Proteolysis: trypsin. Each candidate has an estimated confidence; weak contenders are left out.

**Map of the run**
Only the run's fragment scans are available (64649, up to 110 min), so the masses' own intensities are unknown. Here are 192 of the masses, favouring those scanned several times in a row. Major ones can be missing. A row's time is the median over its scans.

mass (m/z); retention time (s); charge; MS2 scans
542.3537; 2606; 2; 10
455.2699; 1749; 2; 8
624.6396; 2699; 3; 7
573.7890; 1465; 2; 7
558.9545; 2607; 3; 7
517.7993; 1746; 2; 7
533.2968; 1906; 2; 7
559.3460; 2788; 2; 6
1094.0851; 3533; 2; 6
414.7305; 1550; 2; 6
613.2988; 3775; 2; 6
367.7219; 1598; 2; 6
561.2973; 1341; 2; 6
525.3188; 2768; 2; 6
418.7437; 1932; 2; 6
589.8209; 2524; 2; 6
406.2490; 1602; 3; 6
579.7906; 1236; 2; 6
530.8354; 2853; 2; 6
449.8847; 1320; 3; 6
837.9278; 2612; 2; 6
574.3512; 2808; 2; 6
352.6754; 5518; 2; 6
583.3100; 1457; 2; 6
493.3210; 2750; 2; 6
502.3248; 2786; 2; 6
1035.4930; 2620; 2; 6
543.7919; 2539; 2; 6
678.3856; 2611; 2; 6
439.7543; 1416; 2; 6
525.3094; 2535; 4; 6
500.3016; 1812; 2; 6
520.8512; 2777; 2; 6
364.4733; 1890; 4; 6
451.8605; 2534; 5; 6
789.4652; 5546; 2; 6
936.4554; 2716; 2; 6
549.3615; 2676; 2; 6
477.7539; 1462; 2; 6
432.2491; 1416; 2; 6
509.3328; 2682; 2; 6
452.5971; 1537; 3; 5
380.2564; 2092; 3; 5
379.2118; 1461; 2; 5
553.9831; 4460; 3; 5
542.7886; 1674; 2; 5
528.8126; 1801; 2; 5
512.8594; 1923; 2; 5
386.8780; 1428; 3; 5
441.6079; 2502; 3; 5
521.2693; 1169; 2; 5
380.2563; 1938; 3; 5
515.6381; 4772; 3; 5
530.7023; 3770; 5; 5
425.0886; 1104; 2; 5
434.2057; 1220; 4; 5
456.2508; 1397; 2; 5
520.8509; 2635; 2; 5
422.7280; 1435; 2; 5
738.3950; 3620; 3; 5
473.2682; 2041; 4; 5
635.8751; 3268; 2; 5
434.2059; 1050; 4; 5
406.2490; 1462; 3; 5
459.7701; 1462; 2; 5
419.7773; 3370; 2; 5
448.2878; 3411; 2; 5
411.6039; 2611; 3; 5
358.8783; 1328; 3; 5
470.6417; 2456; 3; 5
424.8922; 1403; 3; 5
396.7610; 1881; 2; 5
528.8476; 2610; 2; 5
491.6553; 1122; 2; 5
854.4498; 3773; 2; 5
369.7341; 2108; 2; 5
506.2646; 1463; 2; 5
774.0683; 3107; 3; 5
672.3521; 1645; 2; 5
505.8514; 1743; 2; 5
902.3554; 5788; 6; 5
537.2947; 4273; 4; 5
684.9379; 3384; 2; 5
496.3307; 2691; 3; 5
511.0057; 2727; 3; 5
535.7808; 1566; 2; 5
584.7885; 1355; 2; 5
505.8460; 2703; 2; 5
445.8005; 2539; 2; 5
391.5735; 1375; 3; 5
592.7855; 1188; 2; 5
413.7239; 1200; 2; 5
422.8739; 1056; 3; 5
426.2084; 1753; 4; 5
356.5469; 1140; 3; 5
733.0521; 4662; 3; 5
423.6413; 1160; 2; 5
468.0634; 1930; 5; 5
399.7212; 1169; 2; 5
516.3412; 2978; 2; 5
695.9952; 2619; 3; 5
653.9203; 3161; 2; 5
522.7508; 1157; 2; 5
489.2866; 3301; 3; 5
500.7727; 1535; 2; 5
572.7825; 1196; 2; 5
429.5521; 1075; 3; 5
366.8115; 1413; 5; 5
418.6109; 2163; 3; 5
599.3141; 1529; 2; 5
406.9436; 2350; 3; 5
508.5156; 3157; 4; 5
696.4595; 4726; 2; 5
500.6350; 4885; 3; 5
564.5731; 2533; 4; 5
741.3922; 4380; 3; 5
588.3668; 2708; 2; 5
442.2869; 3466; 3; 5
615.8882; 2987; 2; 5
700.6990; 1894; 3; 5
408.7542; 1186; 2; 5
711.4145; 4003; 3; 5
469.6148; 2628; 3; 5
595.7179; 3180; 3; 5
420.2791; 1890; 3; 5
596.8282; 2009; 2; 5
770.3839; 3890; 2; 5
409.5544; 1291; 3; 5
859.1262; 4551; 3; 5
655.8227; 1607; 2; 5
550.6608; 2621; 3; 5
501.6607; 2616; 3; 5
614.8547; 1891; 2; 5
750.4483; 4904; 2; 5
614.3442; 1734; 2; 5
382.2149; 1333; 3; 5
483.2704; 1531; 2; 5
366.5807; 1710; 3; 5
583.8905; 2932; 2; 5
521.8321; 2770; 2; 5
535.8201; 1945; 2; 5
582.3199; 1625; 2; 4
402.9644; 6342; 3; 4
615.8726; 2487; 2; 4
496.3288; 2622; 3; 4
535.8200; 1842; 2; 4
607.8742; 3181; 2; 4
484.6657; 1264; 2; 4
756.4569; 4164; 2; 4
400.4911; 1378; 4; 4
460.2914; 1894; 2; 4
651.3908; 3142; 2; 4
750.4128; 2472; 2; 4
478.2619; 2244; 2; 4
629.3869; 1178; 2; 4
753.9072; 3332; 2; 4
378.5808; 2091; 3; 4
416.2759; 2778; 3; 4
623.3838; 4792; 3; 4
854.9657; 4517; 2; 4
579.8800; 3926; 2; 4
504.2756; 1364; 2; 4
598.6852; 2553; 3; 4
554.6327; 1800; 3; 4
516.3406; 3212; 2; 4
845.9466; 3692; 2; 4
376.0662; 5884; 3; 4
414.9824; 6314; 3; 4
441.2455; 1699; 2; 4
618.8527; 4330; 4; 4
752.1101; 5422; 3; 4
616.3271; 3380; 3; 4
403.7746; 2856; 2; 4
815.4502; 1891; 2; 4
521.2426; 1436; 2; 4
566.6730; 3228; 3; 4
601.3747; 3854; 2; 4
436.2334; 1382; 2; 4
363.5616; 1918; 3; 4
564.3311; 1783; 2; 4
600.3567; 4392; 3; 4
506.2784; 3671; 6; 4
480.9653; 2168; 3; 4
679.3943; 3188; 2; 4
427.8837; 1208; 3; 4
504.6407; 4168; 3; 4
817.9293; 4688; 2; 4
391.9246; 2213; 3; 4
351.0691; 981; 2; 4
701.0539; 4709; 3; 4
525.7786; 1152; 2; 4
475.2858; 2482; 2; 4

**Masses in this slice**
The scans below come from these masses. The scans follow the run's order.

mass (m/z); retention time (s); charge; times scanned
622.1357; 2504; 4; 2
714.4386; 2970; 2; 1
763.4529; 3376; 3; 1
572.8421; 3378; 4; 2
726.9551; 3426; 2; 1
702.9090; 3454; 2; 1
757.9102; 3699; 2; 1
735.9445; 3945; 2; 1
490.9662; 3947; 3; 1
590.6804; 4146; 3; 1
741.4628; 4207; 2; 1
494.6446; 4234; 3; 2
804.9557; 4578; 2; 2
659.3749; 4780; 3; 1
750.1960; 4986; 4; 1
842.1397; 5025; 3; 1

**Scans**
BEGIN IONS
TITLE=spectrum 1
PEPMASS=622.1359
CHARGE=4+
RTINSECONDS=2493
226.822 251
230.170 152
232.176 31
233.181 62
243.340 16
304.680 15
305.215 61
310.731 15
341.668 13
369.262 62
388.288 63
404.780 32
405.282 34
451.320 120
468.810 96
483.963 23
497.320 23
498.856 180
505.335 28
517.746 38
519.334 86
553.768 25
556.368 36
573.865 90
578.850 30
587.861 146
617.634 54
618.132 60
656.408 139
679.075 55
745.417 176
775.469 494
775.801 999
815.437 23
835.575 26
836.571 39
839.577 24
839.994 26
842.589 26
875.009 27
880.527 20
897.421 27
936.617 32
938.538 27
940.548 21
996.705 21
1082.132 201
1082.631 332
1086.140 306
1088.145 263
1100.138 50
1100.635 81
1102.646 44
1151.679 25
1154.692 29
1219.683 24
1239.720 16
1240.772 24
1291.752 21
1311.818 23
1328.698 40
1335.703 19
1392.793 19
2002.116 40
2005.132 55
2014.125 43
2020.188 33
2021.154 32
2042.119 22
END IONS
ID: (+304.21)-K(+304.21)AQTHAEDLK(+304.21)K(+304.21) (confident, 99%)
What each peak is: 305.215 [intact tag], 369.262 [b1(2+)], 404.780 [b2(2+)], 451.320 [y1], 468.810 [b3(2+)], 498.856 [y3(2+)], 519.334 [b4(2+)], 556.368 [y4(2+)], 587.861 [b5(2+)], 617.634 [parent-18(4+)], 656.408 [y6(2+)], 679.075 [b10(3+)], 745.417 [b8(2+)], 775.469 [y8(2+)], 875.009 [y10(2+)], 936.617 [b3], 996.705 [y3], 1240.772 [y5], 1311.818 [y6]

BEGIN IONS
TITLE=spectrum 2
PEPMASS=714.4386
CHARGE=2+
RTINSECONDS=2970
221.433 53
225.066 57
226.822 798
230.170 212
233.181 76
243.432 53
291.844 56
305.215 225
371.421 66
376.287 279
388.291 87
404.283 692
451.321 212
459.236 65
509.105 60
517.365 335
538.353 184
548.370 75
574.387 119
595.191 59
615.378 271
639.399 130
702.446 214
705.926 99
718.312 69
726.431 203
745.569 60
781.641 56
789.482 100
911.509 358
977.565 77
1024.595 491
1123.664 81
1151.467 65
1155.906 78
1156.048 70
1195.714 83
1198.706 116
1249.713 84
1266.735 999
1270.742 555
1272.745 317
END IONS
ID: (+304.21)-VLGQSTSK(+304.21) (confident, 99%)
What each peak is: 305.215 [intact tag], 376.287 [a1], 404.283 [b1], 451.321 [y1], 517.365 [b2], 538.353 [y2], 574.387 [b3], 639.399 [y3], 702.446 [b4], 705.926 [parent-17(2+)], 726.431 [y4], 789.482 [b5], 911.509 [y6], 977.565 [b7], 1024.595 [y7]

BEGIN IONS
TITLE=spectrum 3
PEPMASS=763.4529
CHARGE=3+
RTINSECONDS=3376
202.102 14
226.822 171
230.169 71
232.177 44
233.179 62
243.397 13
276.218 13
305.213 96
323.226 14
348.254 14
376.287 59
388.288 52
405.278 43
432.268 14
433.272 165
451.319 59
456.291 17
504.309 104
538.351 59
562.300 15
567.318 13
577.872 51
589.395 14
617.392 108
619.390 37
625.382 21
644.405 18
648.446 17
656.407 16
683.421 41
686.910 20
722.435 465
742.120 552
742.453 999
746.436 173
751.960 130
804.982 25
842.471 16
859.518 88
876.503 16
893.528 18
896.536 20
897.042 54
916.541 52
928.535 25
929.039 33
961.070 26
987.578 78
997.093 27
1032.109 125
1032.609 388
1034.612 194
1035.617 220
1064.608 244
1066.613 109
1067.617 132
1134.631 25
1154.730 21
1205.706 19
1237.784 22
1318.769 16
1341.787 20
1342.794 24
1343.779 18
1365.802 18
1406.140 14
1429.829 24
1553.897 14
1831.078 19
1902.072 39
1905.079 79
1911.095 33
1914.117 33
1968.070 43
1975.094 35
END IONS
ID: (+304.21)-QALELGAM(+15.99)K(+304.21)PSSK(+304.21) (confident, 99%)
What each peak is: 305.213 [intact tag], 405.278 [a1], 433.272 [b1], 451.319 [y1], 504.309 [b2], 538.351 [y2], 577.872 [y5(2+)], 589.395 [a3], 617.392 [b3], 625.382 [y3], 686.910 [y7(2+)], 722.435 [y4], 742.120 [parent-64(3+)], 742.453 [parent-64(3+) isotope], 746.436 [b4], 859.518 [b5], 916.541 [b6], 928.535 [y12(2+)], 929.039 [y12(2+) isotope], 987.578 [b7], 1154.730 [y5], 1429.829 [y8]

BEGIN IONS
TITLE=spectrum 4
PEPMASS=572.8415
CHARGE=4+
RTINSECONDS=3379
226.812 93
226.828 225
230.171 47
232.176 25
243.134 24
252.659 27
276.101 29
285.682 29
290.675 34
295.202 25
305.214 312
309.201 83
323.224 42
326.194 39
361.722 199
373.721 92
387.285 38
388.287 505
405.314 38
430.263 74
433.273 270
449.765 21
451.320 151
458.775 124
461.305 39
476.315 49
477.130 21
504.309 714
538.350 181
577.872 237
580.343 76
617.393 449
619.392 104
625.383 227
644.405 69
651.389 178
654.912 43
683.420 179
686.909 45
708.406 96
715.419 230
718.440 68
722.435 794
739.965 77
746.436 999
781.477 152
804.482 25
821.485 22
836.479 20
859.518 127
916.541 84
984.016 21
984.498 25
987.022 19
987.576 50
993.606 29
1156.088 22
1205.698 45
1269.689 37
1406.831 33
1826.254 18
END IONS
Same neutral mass as scan 3, in a different charge state and at about the same time. Shared peaks include scan 3's b6, b7, y1, y2, y3, y4, y5(2+) and y7(2+).
ID: (+304.21)-QALELGAM(+15.99)K(+304.21)PSSK(+304.21) (confident, 99%)
What each peak is: 243.134 [int(LE)], 276.101 [int(GAM(+15.99))], 305.214 [intact tag], 361.722 [y4(2+)], 433.273 [b1], 451.320 [y1], 476.315 [a2], 504.309 [b2], 538.350 [y2], 577.872 [y5(2+)], 580.343 [int(M(+15.99)K(+304.21))], 617.393 [b3], 619.392 [y6-64(2+)], 625.383 [y3], 651.389 [y6(2+)], 654.912 [y7-64(2+)], 683.420 [y8-64(2+)], 686.909 [y7(2+)], 708.406 [int(GAM(+15.99)K(+304.21))], 715.419 [y8(2+)], 718.440 [a4], 722.435 [y4], 746.436 [b4], 804.482 [y10-64(2+)], 836.479 [y10(2+)], 859.518 [b5], 916.541 [b6], 987.576 [b7]

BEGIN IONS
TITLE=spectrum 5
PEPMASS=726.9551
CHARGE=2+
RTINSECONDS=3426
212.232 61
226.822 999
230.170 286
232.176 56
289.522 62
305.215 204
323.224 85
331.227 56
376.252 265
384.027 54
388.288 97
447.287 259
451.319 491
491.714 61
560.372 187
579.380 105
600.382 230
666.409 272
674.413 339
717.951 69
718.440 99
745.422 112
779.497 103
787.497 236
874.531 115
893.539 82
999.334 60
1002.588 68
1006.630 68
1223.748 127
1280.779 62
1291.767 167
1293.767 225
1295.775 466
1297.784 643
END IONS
ID: (+304.21)-AALNLSQK(+304.21) (confident, 99%)
What each peak is: 305.215 [intact tag], 376.252 [b1], 447.287 [b2], 451.319 [y1], 560.372 [b3], 579.380 [y2], 666.409 [y3], 674.413 [b4], 717.951 [parent-18(2+)], 718.440 [parent-17(2+)], 779.497 [y4], 787.497 [b5], 874.531 [b6], 893.539 [y5], 1002.588 [b7], 1006.630 [y6]

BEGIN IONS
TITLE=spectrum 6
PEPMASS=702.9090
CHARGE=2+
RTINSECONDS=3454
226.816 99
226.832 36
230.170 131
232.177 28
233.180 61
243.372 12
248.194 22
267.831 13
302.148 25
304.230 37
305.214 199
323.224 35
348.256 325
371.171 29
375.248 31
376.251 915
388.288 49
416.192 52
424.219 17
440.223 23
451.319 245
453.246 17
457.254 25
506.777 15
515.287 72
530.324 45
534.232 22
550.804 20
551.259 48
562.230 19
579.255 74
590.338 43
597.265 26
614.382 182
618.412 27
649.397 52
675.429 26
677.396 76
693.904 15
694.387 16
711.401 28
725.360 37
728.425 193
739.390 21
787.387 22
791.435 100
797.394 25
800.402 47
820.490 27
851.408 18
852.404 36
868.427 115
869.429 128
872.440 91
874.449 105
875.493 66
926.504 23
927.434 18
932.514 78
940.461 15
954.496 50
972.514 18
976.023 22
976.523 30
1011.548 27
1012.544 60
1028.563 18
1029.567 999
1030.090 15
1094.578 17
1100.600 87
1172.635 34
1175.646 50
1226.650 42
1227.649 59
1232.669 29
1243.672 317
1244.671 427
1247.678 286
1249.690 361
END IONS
ID: (+304.21)-APGFNYK(+304.21) (confident, 99%)
What each peak is: 302.148 [int(PGF)], 305.214 [intact tag], 348.256 [a1], 376.251 [b1], 416.192 [int(PGFN)], 451.319 [y1], 506.777 [y6-17(2+)], 515.287 [y6(2+)], 530.324 [b3], 579.255 [int(PGFNY)], 614.382 [y2], 649.397 [a4], 677.396 [b4], 693.904 [parent-18(2+)], 711.401 [y3-17], 728.425 [y3], 791.435 [b5], 875.493 [y4], 926.504 [a6], 932.514 [y5], 954.496 [b6], 1012.544 [y6-17], 1029.567 [y6]

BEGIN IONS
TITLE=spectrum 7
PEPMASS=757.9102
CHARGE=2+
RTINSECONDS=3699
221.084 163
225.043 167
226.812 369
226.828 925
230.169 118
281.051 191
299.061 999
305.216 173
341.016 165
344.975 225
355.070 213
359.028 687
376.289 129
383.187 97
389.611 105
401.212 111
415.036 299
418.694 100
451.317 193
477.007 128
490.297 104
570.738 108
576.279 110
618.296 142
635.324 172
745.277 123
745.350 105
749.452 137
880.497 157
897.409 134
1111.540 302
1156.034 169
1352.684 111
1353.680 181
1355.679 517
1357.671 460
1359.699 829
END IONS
ID: (+304.21)-VTIMMPHPER (fairly confident, 90%)
What each peak is: 305.216 [intact tag], 376.289 [a1], 401.212 [y3], 618.296 [y5-17], 635.324 [y5], 749.452 [b4], 880.497 [b5], 897.409 [y7], 1111.540 [y9]

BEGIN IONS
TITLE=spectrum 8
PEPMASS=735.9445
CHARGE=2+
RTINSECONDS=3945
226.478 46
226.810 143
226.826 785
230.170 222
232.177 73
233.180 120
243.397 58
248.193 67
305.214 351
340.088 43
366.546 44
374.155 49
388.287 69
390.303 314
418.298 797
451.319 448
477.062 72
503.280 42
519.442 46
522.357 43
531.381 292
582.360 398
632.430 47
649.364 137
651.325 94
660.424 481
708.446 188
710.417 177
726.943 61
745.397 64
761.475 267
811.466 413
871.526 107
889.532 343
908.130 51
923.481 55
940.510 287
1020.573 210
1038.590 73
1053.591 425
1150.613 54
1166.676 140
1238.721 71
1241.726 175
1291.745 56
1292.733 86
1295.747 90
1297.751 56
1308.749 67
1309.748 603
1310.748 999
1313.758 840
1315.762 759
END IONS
ID: (+304.21)-LLETQMK(+304.21) (confident, 99%)
What each peak is: 305.214 [intact tag], 390.303 [a1], 418.298 [b1], 451.319 [y1], 531.381 [b2], 582.360 [y2], 632.430 [a3], 660.424 [b3], 710.417 [y3], 726.943 [parent-18(2+)], 761.475 [b4], 811.466 [y4], 871.526 [b5-18], 889.532 [b5], 923.481 [y5-17], 940.510 [y5], 1020.573 [b6], 1053.591 [y6]

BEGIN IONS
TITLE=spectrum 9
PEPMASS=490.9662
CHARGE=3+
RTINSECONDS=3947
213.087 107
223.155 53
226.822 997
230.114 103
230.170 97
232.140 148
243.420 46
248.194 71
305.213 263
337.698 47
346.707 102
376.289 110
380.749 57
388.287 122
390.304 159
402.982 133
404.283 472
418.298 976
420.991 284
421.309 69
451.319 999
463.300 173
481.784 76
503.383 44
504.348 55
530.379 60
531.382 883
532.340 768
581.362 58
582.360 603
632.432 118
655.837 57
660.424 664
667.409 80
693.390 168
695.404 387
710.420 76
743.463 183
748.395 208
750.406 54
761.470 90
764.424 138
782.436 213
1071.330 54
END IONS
The same neutral mass as scan 8, in a different charge state and at about the same time. Recurring here: scan 8's b1, b2, b3, b4, y1, y2 and y3.
ID: (+304.21)-LLETQMK(+304.21) (confident, 99%)
What each peak is: 230.114 [int(TQ)], 305.213 [intact tag], 390.304 [a1], 418.298 [b1], 451.319 [y1], 503.383 [a2], 531.382 [b2], 582.360 [y2], 632.432 [a3], 660.424 [b3], 693.390 [y3-17], 710.420 [y3], 743.463 [b4-18], 761.470 [b4]

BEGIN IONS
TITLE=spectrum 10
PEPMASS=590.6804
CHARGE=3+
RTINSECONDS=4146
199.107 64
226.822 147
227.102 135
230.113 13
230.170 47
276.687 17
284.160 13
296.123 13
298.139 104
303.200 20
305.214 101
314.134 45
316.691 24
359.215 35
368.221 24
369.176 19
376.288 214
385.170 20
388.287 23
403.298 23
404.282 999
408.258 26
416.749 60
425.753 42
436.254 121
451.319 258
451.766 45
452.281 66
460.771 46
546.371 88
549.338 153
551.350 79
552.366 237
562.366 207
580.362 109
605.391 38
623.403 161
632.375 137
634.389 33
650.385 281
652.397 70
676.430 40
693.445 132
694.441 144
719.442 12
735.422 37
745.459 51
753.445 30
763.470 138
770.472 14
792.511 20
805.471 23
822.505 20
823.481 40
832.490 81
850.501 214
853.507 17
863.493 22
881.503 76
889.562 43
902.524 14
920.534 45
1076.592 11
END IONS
ID: (+304.21)-MITISPEAATK(+304.21) (confident, 99%)
What each peak is: 199.107 [int(PE-28)], 227.102 [int(PE)], 276.687 [y2(2+)], 296.123 [int(SPE-18)], 298.139 [int(PEA)], 303.200 [y3-18(2+)], 305.214 [intact tag], 314.134 [int(SPE)], 369.176 [int(PEAA)], 385.170 [int(SPEA)], 408.258 [a1], 436.254 [b1], 451.319 [y1], 451.766 [y6-18(2+)], 460.771 [y6(2+)], 549.338 [b2], 552.366 [y2], 605.391 [y3-18], 623.403 [y3], 632.375 [b3-18], 650.385 [b3], 676.430 [y4-18], 694.441 [y4], 745.459 [b4-18], 763.470 [b4], 805.471 [y5-18], 822.505 [a5], 823.481 [y5], 832.490 [b5-18], 850.501 [b5], 902.524 [y6-18], 920.534 [y6], 1076.592 [b7]

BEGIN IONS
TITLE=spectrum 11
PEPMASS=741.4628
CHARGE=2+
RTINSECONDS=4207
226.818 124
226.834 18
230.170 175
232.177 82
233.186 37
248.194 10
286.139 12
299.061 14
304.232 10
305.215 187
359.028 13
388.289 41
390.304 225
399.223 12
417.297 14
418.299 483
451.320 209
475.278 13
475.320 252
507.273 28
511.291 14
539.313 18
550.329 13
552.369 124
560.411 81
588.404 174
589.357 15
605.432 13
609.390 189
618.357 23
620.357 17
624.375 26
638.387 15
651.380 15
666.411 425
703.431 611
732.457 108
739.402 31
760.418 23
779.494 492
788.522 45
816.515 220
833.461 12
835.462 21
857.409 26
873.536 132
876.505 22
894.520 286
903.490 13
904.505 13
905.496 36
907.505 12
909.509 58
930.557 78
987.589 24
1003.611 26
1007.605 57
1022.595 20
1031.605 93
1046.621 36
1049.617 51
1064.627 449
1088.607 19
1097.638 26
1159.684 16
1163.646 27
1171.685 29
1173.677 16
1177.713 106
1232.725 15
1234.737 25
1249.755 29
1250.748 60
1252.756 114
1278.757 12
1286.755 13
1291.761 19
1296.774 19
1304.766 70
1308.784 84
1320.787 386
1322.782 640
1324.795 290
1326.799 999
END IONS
ID: (+304.21)-IGIDLGGTK(+304.21) (tentative, 50%) or (+304.21)-IGLDLGGTK(+304.21) (tentative, 50%)
What each peak is, taking the likeliest candidate: 286.139 [int(GID)], 305.215 [intact tag], 390.304 [a1], 399.223 [int(GIDL)], 418.299 [b1], 451.320 [y1], 475.320 [b2], 552.369 [y2], 560.411 [a3], 588.404 [b3], 609.390 [y3], 666.411 [y4], 703.431 [b4], 732.457 [parent-18(2+)], 779.494 [y5], 788.522 [a5], 816.515 [b5], 873.536 [b6], 876.505 [y6-18], 894.520 [y6], 930.557 [b7], 1003.611 [a8], 1007.605 [y7], 1031.605 [b8], 1046.621 [y8-18], 1064.627 [y8]

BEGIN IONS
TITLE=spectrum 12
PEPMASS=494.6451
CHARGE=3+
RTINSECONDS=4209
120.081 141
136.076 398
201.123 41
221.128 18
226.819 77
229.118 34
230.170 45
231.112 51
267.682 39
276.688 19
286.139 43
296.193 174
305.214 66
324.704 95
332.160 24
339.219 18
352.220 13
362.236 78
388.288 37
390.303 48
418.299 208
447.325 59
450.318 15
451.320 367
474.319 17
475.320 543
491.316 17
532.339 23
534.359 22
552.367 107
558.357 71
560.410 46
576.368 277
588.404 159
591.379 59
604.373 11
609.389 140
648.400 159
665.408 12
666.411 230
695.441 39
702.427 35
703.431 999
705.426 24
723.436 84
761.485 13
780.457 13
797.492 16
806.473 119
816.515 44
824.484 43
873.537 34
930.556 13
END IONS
ID: (+304.21)-IGIDLGGTK(+304.21) (tentative, 50%) or (+304.21)-IGLDLGGTK(+304.21) (tentative, 50%)
What each peak is, taking the likeliest candidate: 201.123 [int(ID-28)], 229.118 [int(ID)], 267.682 [y2-18(2+)], 276.688 [y2(2+)], 286.139 [int(GID)], 296.193 [y3-18(2+)], 305.214 [intact tag], 324.704 [y4-18(2+)], 390.303 [a1], 418.299 [b1], 447.325 [a2], 451.320 [y1], 475.320 [b2], 534.359 [y2-18], 552.367 [y2], 560.410 [a3], 588.404 [b3], 591.379 [y3-18], 609.389 [y3], 648.400 [y4-18], 666.411 [y4], 703.431 [b4], 761.485 [y5-18], 816.515 [b5], 873.537 [b6], 930.556 [b7]

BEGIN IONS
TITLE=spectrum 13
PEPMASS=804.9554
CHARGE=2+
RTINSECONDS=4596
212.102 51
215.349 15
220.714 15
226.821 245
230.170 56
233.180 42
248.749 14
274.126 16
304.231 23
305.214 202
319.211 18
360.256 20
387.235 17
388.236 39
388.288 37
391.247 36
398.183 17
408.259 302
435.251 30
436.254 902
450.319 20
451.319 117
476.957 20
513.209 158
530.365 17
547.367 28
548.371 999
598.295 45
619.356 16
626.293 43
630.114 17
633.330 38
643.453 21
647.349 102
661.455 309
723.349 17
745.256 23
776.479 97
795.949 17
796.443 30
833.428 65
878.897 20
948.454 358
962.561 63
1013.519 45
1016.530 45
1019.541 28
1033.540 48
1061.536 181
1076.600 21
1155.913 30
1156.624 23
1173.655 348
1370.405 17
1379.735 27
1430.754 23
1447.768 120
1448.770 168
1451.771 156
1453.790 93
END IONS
ID: (+304.21)-MPNWDLPK(+304.21) (confident, 99%)
What each peak is: 212.102 [int(PN)], 305.214 [intact tag], 398.183 [int(PNW)], 408.259 [a1], 436.254 [b1], 451.319 [y1], 513.209 [int(PNWD)], 548.371 [y2], 619.356 [a3], 626.293 [int(PNWDL)], 647.349 [b3], 661.455 [y3], 723.349 [int(PNWDLP)], 776.479 [y4], 795.949 [parent-18(2+)], 796.443 [parent-17(2+)], 833.428 [b4], 948.454 [b5], 962.561 [y5], 1033.540 [a6], 1061.536 [b6], 1076.600 [y6], 1156.624 [y7-17], 1173.655 [y7]

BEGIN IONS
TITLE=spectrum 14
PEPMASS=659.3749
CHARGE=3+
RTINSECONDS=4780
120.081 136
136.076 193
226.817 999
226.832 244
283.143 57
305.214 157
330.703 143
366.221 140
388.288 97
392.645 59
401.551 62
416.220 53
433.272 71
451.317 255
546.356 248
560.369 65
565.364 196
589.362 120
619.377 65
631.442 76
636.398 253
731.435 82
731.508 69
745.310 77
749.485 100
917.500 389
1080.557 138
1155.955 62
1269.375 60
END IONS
ID: (+304.21)-LGNAAADYFIANK(+304.21) (confident, 99%)
What each peak is: 120.081 [Imm-F], 136.076 [Imm-Y], 305.214 [intact tag], 451.317 [y1], 565.364 [y2], 589.362 [b3], 619.377 [y3-17], 636.398 [y3], 731.435 [b5], 749.485 [y4], 917.500 [b7], 1080.557 [b8]

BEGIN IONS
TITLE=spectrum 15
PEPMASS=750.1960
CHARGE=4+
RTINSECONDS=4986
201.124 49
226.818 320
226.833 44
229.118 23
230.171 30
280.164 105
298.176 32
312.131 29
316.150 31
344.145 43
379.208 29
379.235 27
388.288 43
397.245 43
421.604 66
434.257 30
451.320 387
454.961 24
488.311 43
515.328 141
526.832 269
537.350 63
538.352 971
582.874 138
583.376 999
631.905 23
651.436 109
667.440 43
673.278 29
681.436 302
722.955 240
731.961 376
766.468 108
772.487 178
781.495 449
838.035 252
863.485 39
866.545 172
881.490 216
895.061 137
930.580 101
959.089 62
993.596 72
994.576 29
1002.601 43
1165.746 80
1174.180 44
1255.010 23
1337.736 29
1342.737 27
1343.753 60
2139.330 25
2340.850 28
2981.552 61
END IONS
ID: (+304.21)-ESVK(+304.21)IPVTVLGGAGSLDDISK(+304.21) (confident, 99%)
What each peak is: 201.124 [int(VT)], 229.118 [int(LD)], 280.164 [int(PVT-18)], 298.176 [int(PVT)], 316.150 [int(SLD)], 344.145 [int(LDD)], 397.245 [int(PVTV)], 434.257 [b1], 451.320 [y1], 526.832 [b4(2+)], 538.352 [y2], 583.376 [b5(2+)], 631.905 [b6(2+)], 651.436 [y3], 681.436 [b7(2+)], 722.955 [b8-18(2+)], 731.961 [b8(2+)], 766.468 [y4], 772.487 [b9-18(2+)], 781.495 [b9(2+)], 838.035 [b10(2+)], 863.485 [y5-18], 866.545 [b11(2+)], 881.490 [y5], 895.061 [b12(2+)], 930.580 [b13(2+)], 959.089 [b14(2+)], 993.596 [b15-18(2+)], 994.576 [y6], 1002.601 [b15(2+)], 1165.746 [b5], 1174.180 [b18(2+)]

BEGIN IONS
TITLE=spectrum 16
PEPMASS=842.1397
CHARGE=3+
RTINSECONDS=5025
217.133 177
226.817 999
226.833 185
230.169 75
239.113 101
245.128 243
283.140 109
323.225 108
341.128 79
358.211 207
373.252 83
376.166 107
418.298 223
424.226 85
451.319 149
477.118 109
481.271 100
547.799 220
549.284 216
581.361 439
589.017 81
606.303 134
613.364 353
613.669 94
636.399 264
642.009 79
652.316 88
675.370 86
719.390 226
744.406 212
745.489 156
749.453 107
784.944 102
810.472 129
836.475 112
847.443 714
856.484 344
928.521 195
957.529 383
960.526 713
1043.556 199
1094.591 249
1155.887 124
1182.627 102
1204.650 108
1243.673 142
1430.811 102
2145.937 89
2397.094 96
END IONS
ID: (+304.21)-EN(+0.98)GLQIPFIIHTGYGQK(+304.21) (confident, 98%)
What each peak is: 217.133 [int(PF-28)], 239.113 [int(HT)], 245.128 [int(PF)], 358.211 [int(IPF)], 451.319 [y1], 547.799 [y7(2+)], 549.284 [b2], 606.303 [b3], 636.399 [y3], 719.390 [b4], 847.443 [b5], 856.484 [y5], 957.529 [y6], 960.526 [b6], 1094.591 [y7], 1204.650 [b8], 1430.811 [b10]

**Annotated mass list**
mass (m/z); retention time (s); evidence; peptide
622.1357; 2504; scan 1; (+304.21)-K(+304.21)AQTHAEDLK(+304.21)K(+304.21)
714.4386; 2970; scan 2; (+304.21)-VLGQSTSK(+304.21)
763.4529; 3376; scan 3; (+304.21)-QALELGAM(+15.99)K(+304.21)PSSK(+304.21)
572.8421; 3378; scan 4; (+304.21)-QALELGAM(+15.99)K(+304.21)PSSK(+304.21)
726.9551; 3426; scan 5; (+304.21)-AALNLSQK(+304.21)
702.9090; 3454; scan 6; (+304.21)-APGFNYK(+304.21)
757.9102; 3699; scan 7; (+304.21)-VTIMMPHPER
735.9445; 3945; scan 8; (+304.21)-LLETQMK(+304.21)
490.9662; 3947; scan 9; (+304.21)-LLETQMK(+304.21)
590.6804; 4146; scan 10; (+304.21)-MITISPEAATK(+304.21)
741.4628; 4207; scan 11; (+304.21)-IGIDLGGTK(+304.21) (I or L uncertain)
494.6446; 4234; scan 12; (+304.21)-IGIDLGGTK(+304.21) (I or L uncertain)
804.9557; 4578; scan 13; (+304.21)-MPNWDLPK(+304.21)
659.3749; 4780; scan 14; (+304.21)-LGNAAADYFIANK(+304.21)
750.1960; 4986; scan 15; (+304.21)-ESVK(+304.21)IPVTVLGGAGSLDDISK(+304.21)
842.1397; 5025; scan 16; (+304.21)-EN(+0.98)GLQIPFIIHTGYGQK(+304.21)